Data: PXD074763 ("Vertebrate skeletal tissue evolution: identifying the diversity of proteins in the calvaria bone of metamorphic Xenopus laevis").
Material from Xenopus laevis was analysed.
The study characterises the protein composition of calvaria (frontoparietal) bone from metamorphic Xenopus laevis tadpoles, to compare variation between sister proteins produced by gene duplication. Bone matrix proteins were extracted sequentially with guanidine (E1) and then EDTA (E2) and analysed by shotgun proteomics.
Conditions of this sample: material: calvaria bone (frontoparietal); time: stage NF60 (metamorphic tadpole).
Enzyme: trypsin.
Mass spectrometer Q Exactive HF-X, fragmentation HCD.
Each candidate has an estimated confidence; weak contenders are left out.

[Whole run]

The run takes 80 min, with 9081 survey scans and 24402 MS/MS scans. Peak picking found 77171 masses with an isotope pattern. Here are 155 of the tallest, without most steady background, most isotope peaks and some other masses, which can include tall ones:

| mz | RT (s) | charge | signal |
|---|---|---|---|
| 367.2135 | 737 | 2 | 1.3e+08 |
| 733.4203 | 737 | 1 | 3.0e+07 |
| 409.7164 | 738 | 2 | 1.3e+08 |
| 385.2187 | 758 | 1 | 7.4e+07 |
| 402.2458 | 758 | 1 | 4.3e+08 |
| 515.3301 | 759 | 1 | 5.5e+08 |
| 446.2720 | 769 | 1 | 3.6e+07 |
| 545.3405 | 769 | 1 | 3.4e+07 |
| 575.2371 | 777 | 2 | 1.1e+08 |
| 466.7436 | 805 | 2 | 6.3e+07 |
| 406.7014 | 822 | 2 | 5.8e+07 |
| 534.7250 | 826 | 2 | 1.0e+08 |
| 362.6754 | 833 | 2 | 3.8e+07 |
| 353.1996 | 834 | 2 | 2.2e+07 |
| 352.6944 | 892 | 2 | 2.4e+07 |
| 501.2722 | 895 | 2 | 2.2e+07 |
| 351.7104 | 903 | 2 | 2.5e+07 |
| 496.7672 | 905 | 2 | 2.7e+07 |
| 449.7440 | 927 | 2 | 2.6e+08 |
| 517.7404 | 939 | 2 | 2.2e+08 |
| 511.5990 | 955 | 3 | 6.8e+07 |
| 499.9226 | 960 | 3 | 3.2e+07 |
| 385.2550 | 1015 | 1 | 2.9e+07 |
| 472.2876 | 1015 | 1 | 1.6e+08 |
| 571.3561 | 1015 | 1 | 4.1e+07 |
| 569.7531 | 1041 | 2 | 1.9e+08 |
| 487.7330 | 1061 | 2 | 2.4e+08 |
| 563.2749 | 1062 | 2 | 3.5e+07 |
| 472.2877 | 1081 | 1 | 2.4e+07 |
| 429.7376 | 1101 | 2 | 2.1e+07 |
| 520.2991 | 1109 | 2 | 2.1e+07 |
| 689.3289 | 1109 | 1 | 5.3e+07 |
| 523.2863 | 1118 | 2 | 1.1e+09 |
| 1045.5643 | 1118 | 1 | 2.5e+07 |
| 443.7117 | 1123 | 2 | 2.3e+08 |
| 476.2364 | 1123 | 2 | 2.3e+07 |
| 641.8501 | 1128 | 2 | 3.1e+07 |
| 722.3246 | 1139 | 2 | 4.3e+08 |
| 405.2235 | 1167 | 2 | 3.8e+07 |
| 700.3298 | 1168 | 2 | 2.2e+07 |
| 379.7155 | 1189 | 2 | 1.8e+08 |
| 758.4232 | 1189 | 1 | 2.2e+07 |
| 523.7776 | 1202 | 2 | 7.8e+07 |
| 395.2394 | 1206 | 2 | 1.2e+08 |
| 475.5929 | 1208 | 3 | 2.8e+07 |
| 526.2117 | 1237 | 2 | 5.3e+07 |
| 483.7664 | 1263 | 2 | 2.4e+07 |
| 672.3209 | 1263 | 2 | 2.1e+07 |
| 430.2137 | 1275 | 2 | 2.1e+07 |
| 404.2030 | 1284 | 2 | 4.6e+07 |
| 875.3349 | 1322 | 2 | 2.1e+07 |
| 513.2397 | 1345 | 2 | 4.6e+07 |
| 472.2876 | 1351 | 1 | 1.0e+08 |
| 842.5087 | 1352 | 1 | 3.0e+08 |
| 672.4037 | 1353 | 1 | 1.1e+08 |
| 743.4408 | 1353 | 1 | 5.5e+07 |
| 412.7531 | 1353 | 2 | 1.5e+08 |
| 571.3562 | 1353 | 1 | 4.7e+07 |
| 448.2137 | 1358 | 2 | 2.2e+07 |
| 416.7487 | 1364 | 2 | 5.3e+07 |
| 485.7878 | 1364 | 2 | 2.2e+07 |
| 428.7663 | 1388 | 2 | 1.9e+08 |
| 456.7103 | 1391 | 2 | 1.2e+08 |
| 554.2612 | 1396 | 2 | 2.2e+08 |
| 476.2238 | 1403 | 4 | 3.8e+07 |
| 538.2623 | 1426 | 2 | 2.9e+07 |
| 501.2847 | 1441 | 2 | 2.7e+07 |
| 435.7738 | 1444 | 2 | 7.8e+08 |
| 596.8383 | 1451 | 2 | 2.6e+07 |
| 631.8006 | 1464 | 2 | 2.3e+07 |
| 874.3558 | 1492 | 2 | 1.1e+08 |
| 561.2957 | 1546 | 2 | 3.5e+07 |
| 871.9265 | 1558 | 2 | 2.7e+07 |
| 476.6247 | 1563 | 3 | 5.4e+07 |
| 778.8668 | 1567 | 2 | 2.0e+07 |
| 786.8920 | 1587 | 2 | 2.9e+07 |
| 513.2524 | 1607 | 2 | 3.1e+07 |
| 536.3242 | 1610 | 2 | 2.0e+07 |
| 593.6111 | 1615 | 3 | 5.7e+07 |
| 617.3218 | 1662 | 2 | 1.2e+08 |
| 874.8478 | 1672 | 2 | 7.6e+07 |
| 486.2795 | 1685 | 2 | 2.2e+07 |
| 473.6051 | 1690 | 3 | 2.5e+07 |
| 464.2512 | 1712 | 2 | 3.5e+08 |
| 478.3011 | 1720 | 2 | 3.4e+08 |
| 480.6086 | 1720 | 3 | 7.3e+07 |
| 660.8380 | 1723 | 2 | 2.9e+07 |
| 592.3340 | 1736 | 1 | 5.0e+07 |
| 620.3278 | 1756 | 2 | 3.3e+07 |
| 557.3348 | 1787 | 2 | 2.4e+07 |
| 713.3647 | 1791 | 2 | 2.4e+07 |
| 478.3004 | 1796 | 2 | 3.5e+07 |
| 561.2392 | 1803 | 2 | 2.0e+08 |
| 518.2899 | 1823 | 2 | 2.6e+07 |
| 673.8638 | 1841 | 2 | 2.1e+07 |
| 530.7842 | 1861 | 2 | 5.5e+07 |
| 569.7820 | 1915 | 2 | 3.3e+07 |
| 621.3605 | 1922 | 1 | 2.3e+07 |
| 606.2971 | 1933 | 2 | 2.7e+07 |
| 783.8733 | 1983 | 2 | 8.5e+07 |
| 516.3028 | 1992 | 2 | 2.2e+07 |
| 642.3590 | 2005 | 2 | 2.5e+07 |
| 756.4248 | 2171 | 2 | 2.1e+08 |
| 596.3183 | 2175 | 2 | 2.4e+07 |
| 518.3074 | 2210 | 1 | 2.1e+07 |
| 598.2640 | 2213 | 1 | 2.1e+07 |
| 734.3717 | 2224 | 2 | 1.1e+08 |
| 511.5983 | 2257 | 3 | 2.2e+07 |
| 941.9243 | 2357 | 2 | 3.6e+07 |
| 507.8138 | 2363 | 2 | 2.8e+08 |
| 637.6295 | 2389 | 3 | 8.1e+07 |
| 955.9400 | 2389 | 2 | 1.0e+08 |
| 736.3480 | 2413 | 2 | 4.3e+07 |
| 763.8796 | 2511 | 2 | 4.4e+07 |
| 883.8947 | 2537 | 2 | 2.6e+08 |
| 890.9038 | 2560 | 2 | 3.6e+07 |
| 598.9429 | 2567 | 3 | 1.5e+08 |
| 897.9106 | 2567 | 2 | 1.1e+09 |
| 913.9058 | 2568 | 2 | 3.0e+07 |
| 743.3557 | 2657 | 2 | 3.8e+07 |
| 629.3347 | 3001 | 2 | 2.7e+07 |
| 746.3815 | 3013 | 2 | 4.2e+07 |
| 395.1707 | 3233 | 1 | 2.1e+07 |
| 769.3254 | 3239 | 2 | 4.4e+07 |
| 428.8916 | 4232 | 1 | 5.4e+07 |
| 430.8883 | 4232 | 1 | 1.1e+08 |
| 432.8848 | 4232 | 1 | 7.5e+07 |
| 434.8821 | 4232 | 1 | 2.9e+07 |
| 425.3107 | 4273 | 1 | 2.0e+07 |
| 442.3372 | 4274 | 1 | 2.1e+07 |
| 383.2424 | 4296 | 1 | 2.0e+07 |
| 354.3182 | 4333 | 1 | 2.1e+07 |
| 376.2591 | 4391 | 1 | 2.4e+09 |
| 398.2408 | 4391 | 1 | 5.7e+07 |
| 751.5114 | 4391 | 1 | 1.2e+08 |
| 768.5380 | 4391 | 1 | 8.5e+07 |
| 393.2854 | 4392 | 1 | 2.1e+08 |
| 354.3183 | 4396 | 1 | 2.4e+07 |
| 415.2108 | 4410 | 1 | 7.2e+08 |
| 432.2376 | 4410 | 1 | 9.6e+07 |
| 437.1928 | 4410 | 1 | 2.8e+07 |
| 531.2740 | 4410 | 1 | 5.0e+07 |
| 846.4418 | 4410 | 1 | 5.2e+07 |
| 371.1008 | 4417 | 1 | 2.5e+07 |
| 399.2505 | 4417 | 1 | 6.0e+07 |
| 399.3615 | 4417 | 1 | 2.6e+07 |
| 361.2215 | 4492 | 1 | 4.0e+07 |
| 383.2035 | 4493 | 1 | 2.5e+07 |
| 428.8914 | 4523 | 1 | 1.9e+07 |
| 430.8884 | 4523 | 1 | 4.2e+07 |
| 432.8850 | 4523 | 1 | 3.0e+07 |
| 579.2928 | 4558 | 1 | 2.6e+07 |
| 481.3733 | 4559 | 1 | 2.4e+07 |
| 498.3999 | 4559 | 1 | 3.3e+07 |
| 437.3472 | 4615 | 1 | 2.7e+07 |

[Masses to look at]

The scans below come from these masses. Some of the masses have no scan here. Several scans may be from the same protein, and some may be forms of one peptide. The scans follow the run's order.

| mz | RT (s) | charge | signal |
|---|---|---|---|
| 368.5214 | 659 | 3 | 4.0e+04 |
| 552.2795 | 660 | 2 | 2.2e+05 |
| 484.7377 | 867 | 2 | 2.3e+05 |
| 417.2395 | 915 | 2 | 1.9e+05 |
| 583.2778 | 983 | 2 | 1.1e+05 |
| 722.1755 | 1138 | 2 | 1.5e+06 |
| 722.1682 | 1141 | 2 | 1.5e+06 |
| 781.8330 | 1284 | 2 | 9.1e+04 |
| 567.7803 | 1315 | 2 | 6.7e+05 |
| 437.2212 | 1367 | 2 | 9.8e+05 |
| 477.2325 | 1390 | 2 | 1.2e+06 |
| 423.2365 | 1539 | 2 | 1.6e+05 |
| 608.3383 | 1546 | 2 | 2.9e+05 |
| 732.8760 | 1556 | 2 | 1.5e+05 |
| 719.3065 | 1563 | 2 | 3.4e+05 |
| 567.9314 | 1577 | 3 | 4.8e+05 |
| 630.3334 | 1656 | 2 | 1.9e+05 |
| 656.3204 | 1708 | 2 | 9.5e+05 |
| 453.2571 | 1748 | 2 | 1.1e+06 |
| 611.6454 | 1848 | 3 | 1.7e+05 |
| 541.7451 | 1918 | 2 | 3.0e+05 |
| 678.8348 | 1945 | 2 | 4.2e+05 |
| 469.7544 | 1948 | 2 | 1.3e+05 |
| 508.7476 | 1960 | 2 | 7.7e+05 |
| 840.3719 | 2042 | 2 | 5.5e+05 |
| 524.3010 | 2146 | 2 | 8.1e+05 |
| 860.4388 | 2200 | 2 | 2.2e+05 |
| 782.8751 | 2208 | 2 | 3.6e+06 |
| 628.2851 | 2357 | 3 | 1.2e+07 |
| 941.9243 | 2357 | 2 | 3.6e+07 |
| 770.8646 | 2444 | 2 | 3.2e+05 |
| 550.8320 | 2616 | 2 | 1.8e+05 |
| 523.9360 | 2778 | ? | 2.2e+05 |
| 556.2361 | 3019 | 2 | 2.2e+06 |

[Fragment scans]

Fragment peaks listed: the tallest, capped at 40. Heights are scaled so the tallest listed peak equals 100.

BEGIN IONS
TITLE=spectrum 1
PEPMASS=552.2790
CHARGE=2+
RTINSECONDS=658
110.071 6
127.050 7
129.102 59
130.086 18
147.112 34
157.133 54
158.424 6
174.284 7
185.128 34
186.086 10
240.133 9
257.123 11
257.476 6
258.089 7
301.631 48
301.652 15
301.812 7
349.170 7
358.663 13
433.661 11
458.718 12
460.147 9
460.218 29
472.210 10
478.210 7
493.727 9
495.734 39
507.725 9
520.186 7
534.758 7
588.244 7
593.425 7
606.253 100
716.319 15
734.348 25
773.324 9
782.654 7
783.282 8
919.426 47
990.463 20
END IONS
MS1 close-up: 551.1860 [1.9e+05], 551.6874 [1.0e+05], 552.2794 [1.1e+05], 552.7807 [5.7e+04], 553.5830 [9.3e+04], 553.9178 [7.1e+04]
Top hit: LAGQKPC[Carbamidomethyl]SDK
Certainty: 99%
Protein: Collagen alpha-2(VI) chain (col6a2.L, Q5FWW2)
Annotation: {"129.10": "y(1)-H2O", "130.09": "y(1)-NH3", "147.11": "y(1)", "157.13": "a(2)", "185.13": "b(2)", "186.09": "internal GQ", "257.12": "internal AGQ", "258.09": "internal PC[Carbamidomethyl]", "349.17": "y(3)", "460.15": "internal PC[Carbamidomethyl]SD", "460.22": "y(8)++", "495.73": "y(9)++", "588.24": "y(5)-H2O", "606.25": "y(5)", "734.35": "y(6)", "919.43": "y(8)", "990.46": "y(9)"}

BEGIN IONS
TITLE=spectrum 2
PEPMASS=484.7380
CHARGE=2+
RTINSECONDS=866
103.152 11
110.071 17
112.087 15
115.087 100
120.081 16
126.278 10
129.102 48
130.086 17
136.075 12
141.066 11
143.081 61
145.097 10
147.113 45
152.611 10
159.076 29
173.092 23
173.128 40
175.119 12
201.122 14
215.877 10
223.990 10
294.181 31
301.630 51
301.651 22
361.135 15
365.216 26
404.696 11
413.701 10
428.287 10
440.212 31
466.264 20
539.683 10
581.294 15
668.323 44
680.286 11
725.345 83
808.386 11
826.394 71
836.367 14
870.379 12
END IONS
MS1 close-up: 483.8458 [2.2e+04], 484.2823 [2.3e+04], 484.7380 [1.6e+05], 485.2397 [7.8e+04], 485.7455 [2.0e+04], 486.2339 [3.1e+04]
Top hit: AATGSDTAFK
Certainty: 99%
Protein: Collagen alpha-1(XI) chain isoform X1 (col11a1.S, A0A8J1KJI0)
Annotation: {"115.09": "a(2)", "120.08": "Imm-F", "129.10": "y(1)-H2O", "130.09": "y(1)-NH3", "141.07": "internal TG-H2O", "143.08": "b(2)", "145.10": "internal AT-CO", "147.11": "y(1)", "159.08": "internal TG", "173.09": "internal AT", "294.18": "y(2)", "361.14": "internal TGSD", "365.22": "y(3)", "404.70": "y(8)-H2O++", "413.70": "y(8)++", "440.21": "y(9)-H2O++", "466.26": "y(4)", "581.29": "y(5)", "668.32": "y(6)", "725.35": "y(7)", "808.39": "y(8)-H2O", "826.39": "y(8)"}

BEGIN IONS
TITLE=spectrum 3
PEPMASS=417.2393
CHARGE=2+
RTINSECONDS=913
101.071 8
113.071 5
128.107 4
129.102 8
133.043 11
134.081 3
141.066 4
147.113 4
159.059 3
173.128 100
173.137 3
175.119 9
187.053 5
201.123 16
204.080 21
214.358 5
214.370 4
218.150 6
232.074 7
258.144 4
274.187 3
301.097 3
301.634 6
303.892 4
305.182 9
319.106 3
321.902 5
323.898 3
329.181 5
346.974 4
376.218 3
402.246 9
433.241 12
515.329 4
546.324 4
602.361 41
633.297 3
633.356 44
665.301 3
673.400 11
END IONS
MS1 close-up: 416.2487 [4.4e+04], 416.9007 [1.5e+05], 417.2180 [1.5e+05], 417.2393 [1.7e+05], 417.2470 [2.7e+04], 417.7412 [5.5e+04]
Top hit: TVSLGASAK
Certainty: 99%
Protein: Nucleophosmin (npm1, P07222)
Annotation: {"129.10": "y(1)-H2O", "147.11": "y(1)", "173.13": "a(2)", "201.12": "b(2)", "218.15": "y(2)", "258.14": "internal SLG", "305.18": "y(3)", "329.18": "internal SLGA", "376.22": "y(4)", "433.24": "y(5)", "546.32": "y(6)", "633.36": "y(7)"}

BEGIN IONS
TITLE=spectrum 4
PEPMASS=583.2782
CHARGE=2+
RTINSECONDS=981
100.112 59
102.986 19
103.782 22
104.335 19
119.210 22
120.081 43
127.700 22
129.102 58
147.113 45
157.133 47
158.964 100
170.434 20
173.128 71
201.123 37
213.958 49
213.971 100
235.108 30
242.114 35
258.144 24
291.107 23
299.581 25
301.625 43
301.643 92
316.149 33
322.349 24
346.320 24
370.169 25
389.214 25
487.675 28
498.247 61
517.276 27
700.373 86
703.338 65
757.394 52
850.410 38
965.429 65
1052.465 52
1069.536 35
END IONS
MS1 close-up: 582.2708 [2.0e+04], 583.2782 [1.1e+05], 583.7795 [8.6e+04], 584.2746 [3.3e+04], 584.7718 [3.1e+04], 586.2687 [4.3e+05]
Top hit: ISDFGEQNQK
Certainty: 99%
Protein: Collagen alpha-1(XI) chain isoform X1 (col11a1.S, A0A8J1KJI0)
Annotation: {"120.08": "Imm-F", "129.10": "y(1)-H2O", "147.11": "y(1)", "173.13": "a(2)", "201.12": "b(2)", "258.14": "y(2)-NH3", "316.15": "b(3)", "389.21": "y(3)", "517.28": "y(4)", "703.34": "y(6)", "850.41": "y(7)", "965.43": "y(8)", "1052.47": "y(9)"}

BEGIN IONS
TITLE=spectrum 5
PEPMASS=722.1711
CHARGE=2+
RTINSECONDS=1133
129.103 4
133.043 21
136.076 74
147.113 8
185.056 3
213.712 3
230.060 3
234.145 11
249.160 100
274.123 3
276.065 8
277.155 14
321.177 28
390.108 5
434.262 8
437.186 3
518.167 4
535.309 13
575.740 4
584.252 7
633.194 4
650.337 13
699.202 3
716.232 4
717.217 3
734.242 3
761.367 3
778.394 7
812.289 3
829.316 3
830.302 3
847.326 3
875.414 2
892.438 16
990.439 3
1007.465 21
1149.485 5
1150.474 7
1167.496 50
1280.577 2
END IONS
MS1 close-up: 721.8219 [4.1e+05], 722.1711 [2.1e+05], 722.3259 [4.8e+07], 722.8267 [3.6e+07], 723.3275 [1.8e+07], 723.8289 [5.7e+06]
Top hit: unassigned

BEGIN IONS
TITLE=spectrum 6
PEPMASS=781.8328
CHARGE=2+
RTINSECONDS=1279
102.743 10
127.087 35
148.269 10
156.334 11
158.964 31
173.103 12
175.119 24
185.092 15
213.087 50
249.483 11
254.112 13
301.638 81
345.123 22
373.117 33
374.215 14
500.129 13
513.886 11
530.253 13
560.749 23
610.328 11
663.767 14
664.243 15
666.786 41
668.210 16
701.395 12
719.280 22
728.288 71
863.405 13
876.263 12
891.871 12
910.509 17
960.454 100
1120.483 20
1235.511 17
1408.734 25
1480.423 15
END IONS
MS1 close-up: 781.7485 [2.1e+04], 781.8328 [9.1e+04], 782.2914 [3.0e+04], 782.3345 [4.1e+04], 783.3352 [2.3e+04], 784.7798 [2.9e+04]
Top hit: ETPDC[Carbamidomethyl]PC[Carbamidomethyl]TLDQAR
Certainty: 99%
Protein: Sushi domain-containing protein 2 (XELAEV_18010706mg, A0A974DX77)
Annotation: {"175.12": "y(1)", "213.09": "b(2)-H2O", "373.12": "internal PDC[Carbamidomethyl]", "374.22": "y(3)", "560.75": "y(9)++", "666.79": "y(11)++", "863.41": "y(7)", "960.45": "y(8)", "1120.48": "y(9)", "1235.51": "y(10)"}

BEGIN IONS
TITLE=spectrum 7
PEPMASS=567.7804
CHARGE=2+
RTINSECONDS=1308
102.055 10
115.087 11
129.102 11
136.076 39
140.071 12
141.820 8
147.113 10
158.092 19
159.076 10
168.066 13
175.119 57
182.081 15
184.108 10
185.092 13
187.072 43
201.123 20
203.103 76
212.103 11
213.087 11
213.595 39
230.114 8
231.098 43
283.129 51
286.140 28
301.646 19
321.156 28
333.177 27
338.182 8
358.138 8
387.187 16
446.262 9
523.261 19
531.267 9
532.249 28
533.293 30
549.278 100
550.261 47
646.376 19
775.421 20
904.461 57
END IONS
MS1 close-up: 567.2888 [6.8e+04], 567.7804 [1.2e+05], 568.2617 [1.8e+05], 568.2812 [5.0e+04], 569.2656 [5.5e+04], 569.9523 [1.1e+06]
Top hit: TEEEISLGEK
Certainty: 99%
Protein: Fibrinogen like 2 L homeolog precursor (fgl2.L, Q5U565)
Annotation: {"102.06": "Imm-E", "129.10": "y(1)-H2O", "147.11": "y(1)", "203.10": "a(2)", "213.09": "b(2)-H2O", "231.10": "b(2)", "333.18": "y(3)", "387.19": "internal SLGE", "446.26": "y(4)", "533.29": "y(5)", "646.38": "y(6)", "775.42": "y(7)", "904.46": "y(8)"}

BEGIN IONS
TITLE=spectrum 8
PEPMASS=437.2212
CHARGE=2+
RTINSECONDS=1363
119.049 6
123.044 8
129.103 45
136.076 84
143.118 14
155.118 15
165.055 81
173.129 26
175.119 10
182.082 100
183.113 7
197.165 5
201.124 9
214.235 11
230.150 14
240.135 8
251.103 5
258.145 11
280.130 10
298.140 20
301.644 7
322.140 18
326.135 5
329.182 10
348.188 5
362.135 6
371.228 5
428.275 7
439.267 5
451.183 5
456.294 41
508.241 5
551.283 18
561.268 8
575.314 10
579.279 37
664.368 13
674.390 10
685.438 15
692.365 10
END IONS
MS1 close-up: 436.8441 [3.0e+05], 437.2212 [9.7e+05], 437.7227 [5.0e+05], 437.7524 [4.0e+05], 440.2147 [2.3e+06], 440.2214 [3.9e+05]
Top hit: KESYAIY
Certainty: 95%
Protein: Histone H4 (XELAEV_18028549mg, A0A974CQL4)
Annotation: {"136.08": "Imm-Y", "182.08": "y(1)", "230.15": "a(2)", "240.14": "b(2)-H2O", "258.15": "b(2)", "322.14": "internal SYA", "451.18": "internal ESYA", "508.24": "b(4)", "551.28": "a(5)", "561.27": "b(5)-H2O", "579.28": "b(5)", "664.37": "a(6)", "692.37": "b(6)"}

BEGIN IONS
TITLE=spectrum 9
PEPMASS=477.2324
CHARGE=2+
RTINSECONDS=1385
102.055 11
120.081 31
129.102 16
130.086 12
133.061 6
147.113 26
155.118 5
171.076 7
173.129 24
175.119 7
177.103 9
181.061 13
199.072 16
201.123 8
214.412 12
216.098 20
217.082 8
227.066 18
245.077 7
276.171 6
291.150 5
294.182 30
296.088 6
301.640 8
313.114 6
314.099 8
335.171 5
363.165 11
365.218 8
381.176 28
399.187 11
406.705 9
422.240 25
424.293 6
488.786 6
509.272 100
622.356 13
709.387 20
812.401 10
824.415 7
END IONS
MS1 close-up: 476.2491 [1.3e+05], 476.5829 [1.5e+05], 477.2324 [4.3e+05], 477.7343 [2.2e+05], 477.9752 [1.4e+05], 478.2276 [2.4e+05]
Top hit: EDSISGAFK
Certainty: 99%
Protein: Lumican (lum.S, A0A974DB16)
Annotation: {"102.06": "a(1)", "120.08": "Imm-F", "129.10": "y(1)-H2O", "130.09": "y(1)-NH3", "147.11": "y(1)", "173.13": "internal SI-CO", "201.12": "internal SI", "216.10": "internal SGA", "217.08": "a(2)", "227.07": "b(2)-H2O", "245.08": "b(2)", "276.17": "y(2)-H2O", "294.18": "y(2)", "314.10": "b(3)-H2O", "363.17": "internal SGAF", "365.22": "y(3)", "422.24": "y(4)", "509.27": "y(5)", "622.36": "y(6)", "709.39": "y(7)", "824.42": "y(8)"}

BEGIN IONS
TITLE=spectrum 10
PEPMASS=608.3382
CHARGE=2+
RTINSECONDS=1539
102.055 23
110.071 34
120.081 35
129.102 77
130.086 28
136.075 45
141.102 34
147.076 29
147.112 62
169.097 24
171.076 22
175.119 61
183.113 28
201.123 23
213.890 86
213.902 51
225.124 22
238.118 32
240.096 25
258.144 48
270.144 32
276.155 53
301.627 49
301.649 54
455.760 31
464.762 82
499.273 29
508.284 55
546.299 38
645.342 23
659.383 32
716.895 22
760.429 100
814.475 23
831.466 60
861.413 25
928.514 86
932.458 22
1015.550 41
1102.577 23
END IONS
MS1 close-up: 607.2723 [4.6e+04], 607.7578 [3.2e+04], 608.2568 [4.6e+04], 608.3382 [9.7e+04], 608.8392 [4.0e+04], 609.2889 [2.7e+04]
Top hit: LSSPATLNSRVA
Certainty: 99%
Protein: Trypsin (P00761, Sus scrofa), a common contaminant
Annotation: {"183.11": "b(2)-H2O", "201.12": "b(2)", "270.14": "b(3)-H2O", "455.76": "y(9)-H2O++", "464.76": "y(9)++", "499.27": "y(10)-H2O++", "508.28": "y(10)++", "546.30": "y(5)", "659.38": "y(6)", "760.43": "y(7)", "831.47": "y(8)", "928.51": "y(9)", "1015.55": "y(10)", "1102.58": "y(11)"}

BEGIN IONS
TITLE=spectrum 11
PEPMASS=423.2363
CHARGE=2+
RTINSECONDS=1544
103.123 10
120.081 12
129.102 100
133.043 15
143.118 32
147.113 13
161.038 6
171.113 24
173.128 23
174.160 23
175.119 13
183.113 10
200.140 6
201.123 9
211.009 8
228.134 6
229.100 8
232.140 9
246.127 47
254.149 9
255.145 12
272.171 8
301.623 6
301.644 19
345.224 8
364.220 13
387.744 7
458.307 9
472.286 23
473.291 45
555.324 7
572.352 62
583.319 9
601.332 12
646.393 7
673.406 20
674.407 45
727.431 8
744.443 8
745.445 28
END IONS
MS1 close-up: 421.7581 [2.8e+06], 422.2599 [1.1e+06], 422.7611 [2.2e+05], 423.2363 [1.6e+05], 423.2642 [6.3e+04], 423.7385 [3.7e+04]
Top hit: C[Carbamidomethyl]INLIGR
Certainty: 98%
Protein: Fibrillin-1 (fbn1.L, A0A1L8H0J8)
Annotation: {"133.04": "a(1)", "175.12": "y(1)", "232.14": "y(2)", "246.13": "a(2)", "345.22": "y(3)", "458.31": "y(4)", "555.32": "y(5)-NH3", "572.35": "y(5)"}

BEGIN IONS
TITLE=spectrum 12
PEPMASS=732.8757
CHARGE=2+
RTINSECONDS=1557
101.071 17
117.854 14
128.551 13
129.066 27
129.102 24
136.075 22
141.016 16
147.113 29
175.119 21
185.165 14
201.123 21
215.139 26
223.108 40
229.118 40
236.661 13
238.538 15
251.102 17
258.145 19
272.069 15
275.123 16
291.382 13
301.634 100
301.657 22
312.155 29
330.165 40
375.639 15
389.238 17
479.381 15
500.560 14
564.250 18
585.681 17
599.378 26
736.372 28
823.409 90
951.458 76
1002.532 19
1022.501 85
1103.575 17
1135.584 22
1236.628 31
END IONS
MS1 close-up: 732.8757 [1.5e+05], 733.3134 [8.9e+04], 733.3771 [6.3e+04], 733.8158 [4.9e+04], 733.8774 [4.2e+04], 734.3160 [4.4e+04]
Top hit: VETLAQSANNVYR
Certainty: 99%
Protein: Fibrinogen beta chain (fgb.L, Q91589)
Annotation: {"101.07": "Imm-Q", "136.08": "Imm-Y", "175.12": "y(1)", "201.12": "a(2)", "215.14": "internal TL", "229.12": "b(2)", "312.16": "b(3)-H2O", "330.17": "b(3)", "736.37": "y(6)", "823.41": "y(7)", "951.46": "y(8)", "1022.50": "y(9)", "1135.58": "y(10)", "1236.63": "y(11)"}

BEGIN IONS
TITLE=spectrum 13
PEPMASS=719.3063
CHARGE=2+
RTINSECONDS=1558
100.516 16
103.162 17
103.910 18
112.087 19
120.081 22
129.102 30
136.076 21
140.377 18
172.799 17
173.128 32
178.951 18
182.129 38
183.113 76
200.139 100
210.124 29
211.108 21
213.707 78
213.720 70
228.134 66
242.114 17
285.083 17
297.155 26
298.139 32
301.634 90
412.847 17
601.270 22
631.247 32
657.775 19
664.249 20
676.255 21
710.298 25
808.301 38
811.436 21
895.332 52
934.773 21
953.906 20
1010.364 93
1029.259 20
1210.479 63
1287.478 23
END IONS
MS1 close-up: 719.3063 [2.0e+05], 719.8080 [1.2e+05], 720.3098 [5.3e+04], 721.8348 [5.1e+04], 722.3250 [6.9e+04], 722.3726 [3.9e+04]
Top hit: unidentified

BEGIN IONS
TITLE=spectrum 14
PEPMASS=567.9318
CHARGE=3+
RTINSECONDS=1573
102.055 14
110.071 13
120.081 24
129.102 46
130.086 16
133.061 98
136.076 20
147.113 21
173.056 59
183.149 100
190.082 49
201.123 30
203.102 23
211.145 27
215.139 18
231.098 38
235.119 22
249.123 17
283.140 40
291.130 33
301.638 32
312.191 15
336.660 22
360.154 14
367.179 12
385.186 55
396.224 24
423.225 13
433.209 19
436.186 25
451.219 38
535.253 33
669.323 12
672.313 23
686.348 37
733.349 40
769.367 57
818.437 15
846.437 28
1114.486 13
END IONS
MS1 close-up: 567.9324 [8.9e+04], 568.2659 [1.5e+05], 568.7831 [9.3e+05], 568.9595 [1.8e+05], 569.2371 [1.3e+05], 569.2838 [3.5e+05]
Top hit: PITEFTEDPHVC[Carbamidomethyl]EK
Certainty: 99%
Protein: Albumin B (alb-b, P14872) (or a close relative)
Annotation: {"102.06": "Imm-E", "110.07": "Imm-H", "120.08": "Imm-F", "129.10": "y(1)-H2O", "130.09": "y(1)-NH3", "147.11": "y(1)", "183.15": "a(2)", "211.15": "b(2)", "312.19": "b(3)", "336.66": "y(5)++", "385.19": "y(6)++", "423.23": "b(4)-H2O", "436.19": "y(3)", "535.25": "y(4)", "672.31": "y(5)", "769.37": "y(6)", "1114.49": "y(9)"}

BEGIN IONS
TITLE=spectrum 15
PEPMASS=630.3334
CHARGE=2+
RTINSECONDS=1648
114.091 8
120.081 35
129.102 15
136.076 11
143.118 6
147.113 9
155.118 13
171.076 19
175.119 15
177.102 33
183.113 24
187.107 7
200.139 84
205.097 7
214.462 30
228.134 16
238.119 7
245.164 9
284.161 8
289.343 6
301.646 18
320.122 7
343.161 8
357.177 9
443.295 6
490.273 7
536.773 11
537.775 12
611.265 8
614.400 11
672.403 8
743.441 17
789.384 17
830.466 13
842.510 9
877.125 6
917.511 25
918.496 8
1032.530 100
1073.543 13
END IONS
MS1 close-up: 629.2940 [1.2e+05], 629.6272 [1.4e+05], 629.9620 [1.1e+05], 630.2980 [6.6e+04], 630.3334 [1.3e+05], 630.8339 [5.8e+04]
Top hit: NIDSSENVIIR
Certainty: 95%
Protein: Phosphate regulating endopeptidase homolog X-linked (phex.L, A0A974HXW2)
Annotation: {"175.12": "y(1)", "200.14": "a(2)", "228.13": "b(2)", "343.16": "b(3)", "614.40": "y(5)", "743.44": "y(6)", "830.47": "y(7)", "917.51": "y(8)", "1032.53": "y(9)"}

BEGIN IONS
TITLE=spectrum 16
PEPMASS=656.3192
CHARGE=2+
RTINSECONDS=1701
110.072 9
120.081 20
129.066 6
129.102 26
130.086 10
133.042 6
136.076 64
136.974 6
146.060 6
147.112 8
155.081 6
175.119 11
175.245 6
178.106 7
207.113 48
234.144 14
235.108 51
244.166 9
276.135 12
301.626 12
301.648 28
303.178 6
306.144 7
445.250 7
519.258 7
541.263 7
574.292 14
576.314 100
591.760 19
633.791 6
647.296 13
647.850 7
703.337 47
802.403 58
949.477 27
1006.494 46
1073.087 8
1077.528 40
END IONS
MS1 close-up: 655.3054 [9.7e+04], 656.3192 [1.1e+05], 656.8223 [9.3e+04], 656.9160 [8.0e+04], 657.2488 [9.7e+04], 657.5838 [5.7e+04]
Top hit: YAAGFVEEAAQR
Certainty: 99%
Protein: Collagen alpha-2(VI) chain (col6a2.L, Q5FWW2)
Annotation: {"120.08": "Imm-F", "129.07": "internal AG", "136.08": "Imm-Y", "175.12": "y(1)", "207.11": "a(2)", "235.11": "b(2)", "276.14": "internal AGF", "303.18": "y(2)", "306.14": "b(3)", "445.25": "y(4)", "574.29": "y(5)", "703.34": "y(6)", "802.40": "y(7)", "949.48": "y(8)", "1006.49": "y(9)", "1077.53": "y(10)"}

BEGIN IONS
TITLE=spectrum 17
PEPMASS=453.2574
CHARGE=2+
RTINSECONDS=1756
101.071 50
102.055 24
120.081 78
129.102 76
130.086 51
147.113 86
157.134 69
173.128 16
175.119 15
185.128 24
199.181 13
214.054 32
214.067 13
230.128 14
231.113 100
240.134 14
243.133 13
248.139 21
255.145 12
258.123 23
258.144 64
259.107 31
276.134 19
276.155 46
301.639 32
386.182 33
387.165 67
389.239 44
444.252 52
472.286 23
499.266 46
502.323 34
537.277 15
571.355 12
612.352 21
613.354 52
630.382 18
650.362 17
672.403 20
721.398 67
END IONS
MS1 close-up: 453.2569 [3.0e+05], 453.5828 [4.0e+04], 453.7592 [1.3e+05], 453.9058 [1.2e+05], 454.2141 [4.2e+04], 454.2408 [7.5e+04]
Top hit: QFQLLEK
Certainty: 95%
Protein: Fibrinogen like 2 L homeolog precursor (fgl2.L, Q5U565)
Annotation: {"101.07": "a(1)", "102.06": "Imm-E", "120.08": "Imm-F", "129.10": "y(1)-H2O", "130.09": "y(1)-NH3", "147.11": "y(1)", "243.13": "internal LE", "248.14": "a(2)", "258.12": "b(2)-H2O", "258.14": "y(2)-H2O", "259.11": "b(2)-NH3", "276.13": "b(2)", "276.16": "y(2)", "386.18": "b(3)-H2O", "387.17": "b(3)-NH3", "389.24": "y(3)", "444.25": "parent-H2O++", "499.27": "b(4)-H2O", "502.32": "y(4)", "612.35": "b(5)-H2O", "613.35": "y(5)-NH3", "630.38": "y(5)"}

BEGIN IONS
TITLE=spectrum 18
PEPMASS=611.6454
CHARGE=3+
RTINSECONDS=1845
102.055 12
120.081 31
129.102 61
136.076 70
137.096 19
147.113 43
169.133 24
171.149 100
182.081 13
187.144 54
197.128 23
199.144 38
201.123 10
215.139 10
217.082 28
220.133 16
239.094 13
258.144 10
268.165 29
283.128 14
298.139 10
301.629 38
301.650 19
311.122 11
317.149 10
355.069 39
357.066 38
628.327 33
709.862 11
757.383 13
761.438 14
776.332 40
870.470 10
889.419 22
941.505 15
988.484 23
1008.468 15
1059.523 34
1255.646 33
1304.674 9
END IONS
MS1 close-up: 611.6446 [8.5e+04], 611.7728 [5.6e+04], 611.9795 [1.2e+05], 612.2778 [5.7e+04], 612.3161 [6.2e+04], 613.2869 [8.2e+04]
Top hit: VVSEYPVAVLSGHTC[Carbamidomethyl]SK
Certainty: 99%
Protein: Uncharacterized protein LOC108696888 isoform X1 (LOC108696888, A0A8J1L877)
Annotation: {"102.06": "Imm-E", "129.10": "y(1)-H2O", "136.08": "Imm-Y", "147.11": "y(1)", "169.13": "internal PV-CO", "171.15": "a(2)", "197.13": "internal PV", "199.14": "b(2)", "201.12": "internal LS", "217.08": "internal SE", "258.14": "internal LSG", "268.17": "b(3)-H2O", "628.33": "y(12)++", "709.86": "y(13)++", "776.33": "y(7)", "889.42": "y(8)", "988.48": "y(9)", "1059.52": "y(10)", "1255.65": "y(12)"}

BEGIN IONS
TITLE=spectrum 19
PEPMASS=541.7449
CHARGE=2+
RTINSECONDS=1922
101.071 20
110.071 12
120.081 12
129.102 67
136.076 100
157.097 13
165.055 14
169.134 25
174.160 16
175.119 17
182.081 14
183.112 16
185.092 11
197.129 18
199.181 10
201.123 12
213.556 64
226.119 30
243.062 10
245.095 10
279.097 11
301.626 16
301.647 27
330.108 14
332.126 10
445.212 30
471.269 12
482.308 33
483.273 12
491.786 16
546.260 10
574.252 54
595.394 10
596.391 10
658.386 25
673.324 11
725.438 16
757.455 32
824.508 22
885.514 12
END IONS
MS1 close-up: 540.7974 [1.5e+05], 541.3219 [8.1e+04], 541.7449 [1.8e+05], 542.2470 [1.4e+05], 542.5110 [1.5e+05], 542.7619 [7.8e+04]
Top hit: SPM[Oxidation]IEVNNY
Certainty: 98%
Protein: IZUMO1 receptor, JUNO L homeolog precursor (izumo1r.L, Q6GPF7)
Annotation: {"136.08": "Imm-Y", "157.10": "a(2)", "182.08": "y(1)", "185.09": "b(2)", "279.10": "y(2)-NH3", "332.13": "b(3)", "445.21": "b(4)", "546.26": "a(5)", "574.25": "b(5)", "673.32": "b(6)"}

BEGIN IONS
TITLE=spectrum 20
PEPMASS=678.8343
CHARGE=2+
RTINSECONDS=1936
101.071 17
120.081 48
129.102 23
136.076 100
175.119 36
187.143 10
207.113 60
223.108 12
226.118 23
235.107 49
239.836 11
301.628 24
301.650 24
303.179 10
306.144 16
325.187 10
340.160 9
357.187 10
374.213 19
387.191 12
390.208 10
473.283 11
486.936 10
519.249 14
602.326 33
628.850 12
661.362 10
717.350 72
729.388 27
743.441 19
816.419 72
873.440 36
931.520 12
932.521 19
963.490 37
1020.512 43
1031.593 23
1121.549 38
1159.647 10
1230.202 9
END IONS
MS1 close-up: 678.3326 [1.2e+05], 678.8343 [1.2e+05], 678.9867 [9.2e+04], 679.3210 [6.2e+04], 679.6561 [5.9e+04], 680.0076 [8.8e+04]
Top hit: YATGFVDEVAQR selected as M+1
Certainty: 99%
Protein: a variant or close relative of Collagen alpha-2(VI) chain (col6a2.L, Q5FWW2)
Annotation: {"101.07": "Imm-Q", "120.08": "Imm-F", "136.08": "Imm-Y", "175.12": "y(1)", "207.11": "a(2)", "235.11": "b(2)", "303.18": "y(2)", "306.14": "internal TGF", "357.19": "y(3)-NH3", "374.21": "y(3)", "473.28": "y(4)", "602.33": "y(5)", "717.35": "y(6)", "816.42": "y(7)", "963.49": "y(8)", "1020.51": "y(9)", "1121.55": "y(10)"}

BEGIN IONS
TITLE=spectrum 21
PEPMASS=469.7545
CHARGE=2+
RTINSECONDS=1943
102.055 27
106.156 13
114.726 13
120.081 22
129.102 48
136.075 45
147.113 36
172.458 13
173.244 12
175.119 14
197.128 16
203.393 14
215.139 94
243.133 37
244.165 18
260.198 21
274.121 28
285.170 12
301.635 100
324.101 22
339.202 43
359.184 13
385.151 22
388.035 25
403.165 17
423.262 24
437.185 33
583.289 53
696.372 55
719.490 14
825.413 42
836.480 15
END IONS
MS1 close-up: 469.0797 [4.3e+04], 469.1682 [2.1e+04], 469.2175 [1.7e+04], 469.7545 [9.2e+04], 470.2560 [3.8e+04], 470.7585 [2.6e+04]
Top hit: LEIC[Carbamidomethyl]YLK
Certainty: 95%
Protein: Fibrillin-1 (fbn1.L, A0A1L8H0J8)
Annotation: {"102.06": "Imm-E", "129.10": "y(1)-H2O", "136.08": "Imm-Y", "147.11": "y(1)", "215.14": "a(2)", "243.13": "b(2)", "260.20": "y(2)", "274.12": "internal IC[Carbamidomethyl]", "324.10": "internal C[Carbamidomethyl]Y", "385.15": "internal EIC[Carbamidomethyl]-H2O", "403.17": "internal EIC[Carbamidomethyl]", "423.26": "y(3)", "437.19": "internal IC[Carbamidomethyl]Y", "583.29": "y(4)", "696.37": "y(5)", "825.41": "y(6)"}

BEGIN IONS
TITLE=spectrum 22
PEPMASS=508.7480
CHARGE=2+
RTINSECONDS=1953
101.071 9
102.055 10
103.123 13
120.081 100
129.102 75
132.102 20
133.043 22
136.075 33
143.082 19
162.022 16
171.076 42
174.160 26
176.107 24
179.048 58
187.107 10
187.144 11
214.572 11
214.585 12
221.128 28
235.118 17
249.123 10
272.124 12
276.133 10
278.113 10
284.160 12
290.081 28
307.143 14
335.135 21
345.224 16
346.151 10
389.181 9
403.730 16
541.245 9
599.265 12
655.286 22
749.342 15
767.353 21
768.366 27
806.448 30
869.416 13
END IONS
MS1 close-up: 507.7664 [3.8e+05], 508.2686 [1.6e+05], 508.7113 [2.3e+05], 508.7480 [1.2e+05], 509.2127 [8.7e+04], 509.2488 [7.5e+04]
Top hit: FTLNSFC[Carbamidomethyl]K
Certainty: 99%
Protein: Lumican (lum.S, A0A974DB16)
Annotation: {"120.08": "Imm-F", "129.10": "y(1)-H2O", "133.04": "Imm-C(cam)", "221.13": "a(2)", "249.12": "b(2)", "307.14": "y(2)", "541.25": "y(4)", "655.29": "y(5)", "768.37": "y(6)", "869.42": "y(7)"}

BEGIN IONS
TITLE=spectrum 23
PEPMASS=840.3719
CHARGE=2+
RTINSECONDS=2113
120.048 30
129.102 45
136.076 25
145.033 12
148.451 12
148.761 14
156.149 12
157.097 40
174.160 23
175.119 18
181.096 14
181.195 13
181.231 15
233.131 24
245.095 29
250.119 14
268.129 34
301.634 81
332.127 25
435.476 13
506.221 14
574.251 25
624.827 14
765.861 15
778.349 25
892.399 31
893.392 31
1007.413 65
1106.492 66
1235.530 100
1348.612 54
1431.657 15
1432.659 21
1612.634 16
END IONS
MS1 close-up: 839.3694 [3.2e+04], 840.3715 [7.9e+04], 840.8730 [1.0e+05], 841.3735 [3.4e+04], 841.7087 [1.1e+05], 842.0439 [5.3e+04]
Top hit: SPM[Oxidation]IEVN[Deamidated]NYYYNR
Certainty: 50%
Alternatives: SPM[Oxidation]IEVNN[Deamidated]YYYNR, probability 35%; SP[Oxidation]MIEVNN[Deamidated]YYYNR, probability 10%
Positional isomers that this scan does not fully resolve.
Protein: IZUMO1 receptor, JUNO L homeolog precursor (izumo1r.L, Q6GPF7)
Annotation for the first candidate: {"136.08": "Imm-Y", "157.10": "a(2)", "175.12": "y(1)", "245.10": "internal PM[Oxidation]", "268.13": "b(3)-CH4SO", "332.13": "b(3)", "574.25": "b(5)", "778.35": "y(5)", "892.40": "y(6)", "1007.41": "y(7)", "1106.49": "y(8)", "1235.53": "y(9)", "1348.61": "y(10)", "1431.66": "y(11)-CH4SO", "1432.66": "y(11)-CH4SO isotope"}

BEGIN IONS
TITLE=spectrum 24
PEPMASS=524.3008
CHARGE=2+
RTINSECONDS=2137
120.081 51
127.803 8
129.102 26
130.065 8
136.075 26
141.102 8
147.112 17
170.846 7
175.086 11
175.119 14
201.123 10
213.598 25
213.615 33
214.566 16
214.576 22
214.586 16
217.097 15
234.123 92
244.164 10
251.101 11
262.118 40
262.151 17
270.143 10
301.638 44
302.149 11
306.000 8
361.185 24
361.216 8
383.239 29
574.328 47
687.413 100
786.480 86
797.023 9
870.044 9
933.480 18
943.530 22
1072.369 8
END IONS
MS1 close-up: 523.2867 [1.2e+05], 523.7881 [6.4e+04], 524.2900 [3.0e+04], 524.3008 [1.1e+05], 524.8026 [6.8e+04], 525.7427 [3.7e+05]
Top hit: NFVINVVSR
Certainty: 90%
Protein: Collagen alpha-2(VI) chain (col6a2.L, Q5FWW2)
Annotation: {"120.08": "Imm-F", "175.12": "y(1)", "234.12": "a(2)", "262.12": "b(2)", "262.15": "y(2)", "361.19": "b(3)", "361.22": "y(3)", "574.33": "y(5)", "687.41": "y(6)", "786.48": "y(7)"}

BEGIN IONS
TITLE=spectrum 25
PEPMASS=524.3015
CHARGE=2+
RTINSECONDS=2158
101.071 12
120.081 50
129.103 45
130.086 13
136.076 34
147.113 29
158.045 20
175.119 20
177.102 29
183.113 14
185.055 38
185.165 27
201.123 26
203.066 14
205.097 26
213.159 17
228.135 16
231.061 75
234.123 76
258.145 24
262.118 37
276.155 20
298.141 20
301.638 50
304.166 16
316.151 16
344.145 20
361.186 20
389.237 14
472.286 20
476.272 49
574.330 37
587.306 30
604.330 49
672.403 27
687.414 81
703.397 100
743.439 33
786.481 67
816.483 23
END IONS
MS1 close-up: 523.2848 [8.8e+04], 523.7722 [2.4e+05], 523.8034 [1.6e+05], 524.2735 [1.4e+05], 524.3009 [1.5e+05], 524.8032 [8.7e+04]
The same precursor as scan 24 and at about the same time. Recurring here: that scan's b(2), b(3), y(1), y(5), y(6) and y(7).
Top hit: NFVINVVSR
Certainty: 75%
Alternatives: anything else, probability 25%
Protein: Collagen alpha-2(VI) chain (col6a2.L, Q5FWW2), if the peptide is right
Annotation: {"120.08": "Imm-F", "175.12": "y(1)", "234.12": "a(2)", "262.12": "b(2)", "361.19": "b(3)", "574.33": "y(5)", "687.41": "y(6)", "786.48": "y(7)"}

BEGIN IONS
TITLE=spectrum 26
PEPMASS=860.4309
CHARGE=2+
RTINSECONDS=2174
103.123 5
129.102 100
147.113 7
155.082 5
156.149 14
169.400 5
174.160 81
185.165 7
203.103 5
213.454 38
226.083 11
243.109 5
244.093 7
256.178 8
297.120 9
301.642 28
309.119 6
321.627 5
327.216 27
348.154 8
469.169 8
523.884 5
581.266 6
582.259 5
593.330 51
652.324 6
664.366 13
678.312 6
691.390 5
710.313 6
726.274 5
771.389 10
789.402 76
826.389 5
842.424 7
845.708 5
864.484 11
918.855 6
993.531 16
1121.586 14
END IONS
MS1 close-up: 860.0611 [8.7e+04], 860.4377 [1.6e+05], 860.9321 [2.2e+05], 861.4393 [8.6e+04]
Top hit: ENAGNLQESLAPYSVK
Certainty: 90%
Protein: Apolipoprotein A-IV (apoa4.S, Q6P7H6)
Annotation: {"129.10": "y(1)-H2O", "147.11": "y(1)", "226.08": "b(2)-H2O", "243.11": "internal NAG", "244.09": "b(2)", "297.12": "b(3)-H2O", "348.15": "internal PYS", "469.17": "b(5)-NH3", "581.27": "b(6)-H2O", "593.33": "y(5)", "664.37": "y(6)", "710.31": "b(7)-NH3", "864.48": "y(8)", "993.53": "y(9)", "1121.59": "y(10)"}

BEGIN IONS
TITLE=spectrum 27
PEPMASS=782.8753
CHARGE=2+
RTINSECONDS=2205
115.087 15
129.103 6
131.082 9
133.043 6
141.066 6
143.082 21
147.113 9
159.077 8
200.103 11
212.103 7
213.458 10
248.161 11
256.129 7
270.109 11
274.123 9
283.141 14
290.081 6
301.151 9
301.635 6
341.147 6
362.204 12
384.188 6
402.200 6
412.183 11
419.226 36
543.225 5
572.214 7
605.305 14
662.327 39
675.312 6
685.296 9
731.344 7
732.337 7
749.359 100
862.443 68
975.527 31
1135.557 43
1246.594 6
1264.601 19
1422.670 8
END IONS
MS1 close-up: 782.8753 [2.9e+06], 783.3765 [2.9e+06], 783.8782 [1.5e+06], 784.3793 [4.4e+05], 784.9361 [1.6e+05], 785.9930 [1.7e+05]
Top hit: AAGTEC[Carbamidomethyl]LISGWGNTK
Certainty: 99%
Protein: Trypsin (P00761, Sus scrofa), a common contaminant
Annotation: {"115.09": "a(2)", "129.10": "y(1)-H2O", "131.08": "internal GT-CO", "133.04": "Imm-C(cam)", "141.07": "internal GT-H2O", "143.08": "b(2)", "147.11": "y(1)", "159.08": "internal GT", "200.10": "b(3)", "248.16": "y(2)", "274.12": "internal C[Carbamidomethyl]L", "283.14": "b(4)-H2O", "290.08": "internal EC[Carbamidomethyl]", "301.15": "b(4)", "362.20": "y(3)", "402.20": "y(4)-NH3", "412.18": "b(5)-H2O", "419.23": "y(4)", "572.21": "b(6)-H2O", "605.31": "y(5)", "662.33": "y(6)", "685.30": "b(7)-H2O", "731.34": "y(7)-H2O", "732.34": "y(7)-NH3", "749.36": "y(7)", "862.44": "y(8)", "975.53": "y(9)", "1135.56": "y(10)", "1246.59": "y(11)-H2O", "1264.60": "y(11)", "1422.67": "y(13)"}

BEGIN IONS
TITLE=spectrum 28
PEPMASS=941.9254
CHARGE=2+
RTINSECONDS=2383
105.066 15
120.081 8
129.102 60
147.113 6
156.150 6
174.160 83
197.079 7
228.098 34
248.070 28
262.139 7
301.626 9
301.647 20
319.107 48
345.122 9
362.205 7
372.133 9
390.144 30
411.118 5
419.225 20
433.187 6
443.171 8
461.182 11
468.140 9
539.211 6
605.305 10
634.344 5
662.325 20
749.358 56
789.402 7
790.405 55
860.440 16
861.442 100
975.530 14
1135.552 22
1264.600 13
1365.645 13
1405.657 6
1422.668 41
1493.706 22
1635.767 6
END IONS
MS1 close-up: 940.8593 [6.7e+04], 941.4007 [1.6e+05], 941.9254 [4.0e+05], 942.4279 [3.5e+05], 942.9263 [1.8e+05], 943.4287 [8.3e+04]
Relative to scan 27, this peptide measures about 318.10 Da heavier. The peaks in common include scan 27's y(4), y(5), y(6), y(7), y(9), y(10), y(11) and y(13). Moved by the same mass: that scan's b(2) to 461.18 (b(5) here).
Top hit: SC[Carbamidomethyl]AAAGTEC[Carbamidomethyl]LISGWGNTK
Certainty: 99%
Protein: Trypsin (P00761, Sus scrofa), a common contaminant
Annotation: {"129.10": "y(1)-H2O", "147.11": "y(1)", "248.07": "b(2)", "319.11": "b(3)", "362.21": "y(3)", "372.13": "b(4)-H2O", "390.14": "b(4)", "419.23": "y(4)", "433.19": "a(5)", "443.17": "b(5)-H2O", "461.18": "b(5)", "605.31": "y(5)", "662.33": "y(6)", "749.36": "y(7)", "975.53": "y(9)", "1135.55": "y(10)", "1264.60": "y(11)", "1365.65": "y(12)", "1422.67": "y(13)", "1493.71": "y(14)", "1635.77": "y(16)"}

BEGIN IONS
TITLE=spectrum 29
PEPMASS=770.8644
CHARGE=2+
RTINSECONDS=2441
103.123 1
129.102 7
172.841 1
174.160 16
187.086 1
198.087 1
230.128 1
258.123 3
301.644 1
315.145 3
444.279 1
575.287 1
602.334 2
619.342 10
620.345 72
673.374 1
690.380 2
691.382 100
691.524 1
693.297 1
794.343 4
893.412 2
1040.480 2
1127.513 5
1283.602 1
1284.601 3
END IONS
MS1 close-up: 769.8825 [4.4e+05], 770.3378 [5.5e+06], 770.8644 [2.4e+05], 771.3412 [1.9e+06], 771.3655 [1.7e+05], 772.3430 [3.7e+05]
Top hit: AWGVSFVTSSSPC[Carbamidomethyl]R
Certainty: 90%
Protein: IZUMO1 receptor, JUNO L homeolog precursor (izumo1r.L, Q6GPF7)
Annotation: {"230.13": "a(2)", "258.12": "b(2)", "315.15": "b(3)", "693.30": "y(6)", "794.34": "y(7)", "893.41": "y(8)", "1040.48": "y(9)", "1127.51": "y(10)", "1283.60": "y(12)"}

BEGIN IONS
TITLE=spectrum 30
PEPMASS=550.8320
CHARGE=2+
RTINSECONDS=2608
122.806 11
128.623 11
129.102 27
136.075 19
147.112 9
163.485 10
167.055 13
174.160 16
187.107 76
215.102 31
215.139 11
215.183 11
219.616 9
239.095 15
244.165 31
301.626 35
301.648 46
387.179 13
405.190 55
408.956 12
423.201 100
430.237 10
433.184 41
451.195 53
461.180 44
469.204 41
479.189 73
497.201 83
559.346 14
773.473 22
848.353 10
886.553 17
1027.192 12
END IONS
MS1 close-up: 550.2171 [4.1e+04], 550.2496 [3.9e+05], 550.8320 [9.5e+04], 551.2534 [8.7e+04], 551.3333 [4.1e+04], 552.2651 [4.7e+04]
Top hit: DVLTITLTPK
Certainty: 85%
Alternatives: anything else, probability 15%
Annotation: {"129.10": "y(1)-H2O", "147.11": "y(1)", "187.11": "a(2)", "215.10": "b(2)", "244.17": "y(2)", "559.35": "y(5)", "773.47": "y(7)", "886.55": "y(8)"}

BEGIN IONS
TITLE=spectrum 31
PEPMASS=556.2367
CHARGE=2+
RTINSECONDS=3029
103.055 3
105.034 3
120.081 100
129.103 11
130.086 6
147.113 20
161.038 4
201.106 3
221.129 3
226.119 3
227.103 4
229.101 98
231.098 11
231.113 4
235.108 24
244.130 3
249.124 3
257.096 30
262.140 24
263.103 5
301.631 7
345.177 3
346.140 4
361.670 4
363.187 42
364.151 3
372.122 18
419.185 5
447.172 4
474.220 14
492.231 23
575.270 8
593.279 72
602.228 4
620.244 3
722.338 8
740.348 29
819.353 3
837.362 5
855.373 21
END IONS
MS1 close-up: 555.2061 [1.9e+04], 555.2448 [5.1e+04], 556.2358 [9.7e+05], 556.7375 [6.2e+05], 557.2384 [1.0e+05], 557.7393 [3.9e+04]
Top hit: C[Pyro-carbamidomethyl]LDFTETDK
Certainty: 75%
Alternatives: anything else, probability 25%
Protein: IZUMO1 receptor, JUNO L homeolog precursor (izumo1r.L, Q6GPF7), if the peptide is right
Annotation: {"120.08": "Imm-F", "129.10": "y(1)-H2O", "130.09": "y(1)-NH3", "147.11": "y(1)", "221.13": "internal FT-CO", "229.10": "a(2)", "231.10": "internal TE", "231.11": "internal FT-H2O", "235.11": "internal DF-CO", "244.13": "y(2)-H2O", "249.12": "internal FT", "257.10": "b(2)", "262.14": "y(2)", "263.10": "internal DF", "345.18": "y(3)-H2O", "346.14": "internal DFT-H2O", "361.67": "y(6)-H2O++", "363.19": "y(3)", "364.15": "internal DFT", "372.12": "b(3)", "419.19": "y(7)-H2O++", "447.17": "internal TETD", "474.22": "y(4)-H2O", "492.23": "y(4)", "575.27": "y(5)-H2O", "593.28": "y(5)", "602.23": "b(5)-H2O", "620.24": "b(5)", "722.34": "y(6)-H2O", "740.35": "y(6)", "837.36": "y(7)-H2O", "855.37": "y(7)"}

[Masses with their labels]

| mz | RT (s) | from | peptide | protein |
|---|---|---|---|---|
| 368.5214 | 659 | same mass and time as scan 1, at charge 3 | LAGQKPC[Carbamidomethyl]SDK | col6a2.L |
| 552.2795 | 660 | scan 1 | LAGQKPC[Carbamidomethyl]SDK | col6a2.L |
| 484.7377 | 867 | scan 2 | AATGSDTAFK | col11a1.S |
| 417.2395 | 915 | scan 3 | TVSLGASAK | npm1 |
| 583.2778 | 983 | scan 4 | ISDFGEQNQK | col11a1.S |
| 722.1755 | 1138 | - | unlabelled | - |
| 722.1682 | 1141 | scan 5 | unlabelled | - |
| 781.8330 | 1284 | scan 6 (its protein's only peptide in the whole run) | ETPDC[Carbamidomethyl]PC[Carbamidomethyl]TLDQAR | Sushi domain-containing protein 2 (A0A974DX77) (rests on one peptide) |
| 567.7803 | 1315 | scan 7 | TEEEISLGEK | fgl2.L |
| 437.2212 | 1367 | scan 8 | KESYAIY | Histone H4 (A0A974CQL4) |
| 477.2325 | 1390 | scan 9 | EDSISGAFK | lum.S |
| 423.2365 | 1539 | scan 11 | C[Carbamidomethyl]INLIGR | fbn1.L |
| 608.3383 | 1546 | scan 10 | LSSPATLNSRVA | Trypsin (P00761) of Sus scrofa, a contaminant |
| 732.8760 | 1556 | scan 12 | VETLAQSANNVYR | fgb.L |
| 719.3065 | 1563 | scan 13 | unlabelled | - |
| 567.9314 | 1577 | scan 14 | PITEFTEDPHVC[Carbamidomethyl]EK | alb-b (or a close relative) |
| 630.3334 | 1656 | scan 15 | NIDSSENVIIR | phex.L |
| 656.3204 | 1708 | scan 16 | YAAGFVEEAAQR | col6a2.L |
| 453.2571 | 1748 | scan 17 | QFQLLEK | fgl2.L |
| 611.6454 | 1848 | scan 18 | VVSEYPVAVLSGHTC[Carbamidomethyl]SK | Uncharacterized protein LOC108696888 isoform X1 (A0A8J1L877) |
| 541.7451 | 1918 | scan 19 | SPM[Oxidation]IEVNNY | izumo1r.L |
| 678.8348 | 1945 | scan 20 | YATGFVDEVAQR selected as M+1 | a variant or close relative of col6a2.L |
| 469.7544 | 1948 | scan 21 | LEIC[Carbamidomethyl]YLK | fbn1.L |
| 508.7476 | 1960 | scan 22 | FTLNSFC[Carbamidomethyl]K | lum.S |
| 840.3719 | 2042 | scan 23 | SPM[Oxidation]IEVN[Deamidated]NYYYNR (site uncertain) | izumo1r.L |
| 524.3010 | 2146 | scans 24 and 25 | NFVINVVSR | col6a2.L |
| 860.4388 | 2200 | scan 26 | ENAGNLQESLAPYSVK | apoa4.S |
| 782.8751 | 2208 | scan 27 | AAGTEC[Carbamidomethyl]LISGWGNTK | Trypsin (P00761) of Sus scrofa, a contaminant |
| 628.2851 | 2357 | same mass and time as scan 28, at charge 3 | SC[Carbamidomethyl]AAAGTEC[Carbamidomethyl]LISGWGNTK | Trypsin (P00761) of Sus scrofa, a contaminant |
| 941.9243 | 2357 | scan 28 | SC[Carbamidomethyl]AAAGTEC[Carbamidomethyl]LISGWGNTK | Trypsin (P00761) of Sus scrofa, a contaminant |
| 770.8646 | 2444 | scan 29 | AWGVSFVTSSSPC[Carbamidomethyl]R | izumo1r.L |
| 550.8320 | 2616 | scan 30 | DVLTITLTPK | - |
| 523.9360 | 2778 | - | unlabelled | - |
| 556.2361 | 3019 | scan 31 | C[Pyro-carbamidomethyl]LDFTETDK (uncertain) | izumo1r.L, if the peptide is right |

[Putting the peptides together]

- Scans 1, 16, 20 and 24: 4 peptides of Collagen alpha-2(VI) chain (col6a2.L, Q5FWW2) or of its close relatives. Scan 25 may belong here too.
- Scans 2 and 4: 2 peptides of Collagen alpha-1(XI) chain isoform X1 (col11a1.S, A0A8J1KJI0). These scans cover residues 69-78 and 1844-1853 of its 1865 residues.
- Scans 7 and 17: 2 peptides of Fibrinogen like 2 L homeolog precursor (fgl2.L, Q5U565). These scans cover residues 20-29 and 66-72 of its 429 residues.
- Scans 9 and 22: 2 peptides of Lumican (lum.S, A0A974DB16). These scans cover residues 188-196 and 304-311 of its 353 residues.
- Scans 10, 27 and 28: 3 peptides of Trypsin (P00761, Sus scrofa), a common contaminant. These scans cover residues 98-109 and 116-133 of its 231 residues.
- Scans 11 and 21: 2 peptides of Fibrillin-1 (fbn1.L, A0A1L8H0J8). These scans cover residues 972-978 and 1187-1193 of its 2883 residues.
- Scans 19, 23 and 29: 3 peptides of IZUMO1 receptor, JUNO L homeolog precursor (izumo1r.L, Q6GPF7). These scans cover residues 61-73 and 171-184 of its 233 residues. Scan 31 may belong here too.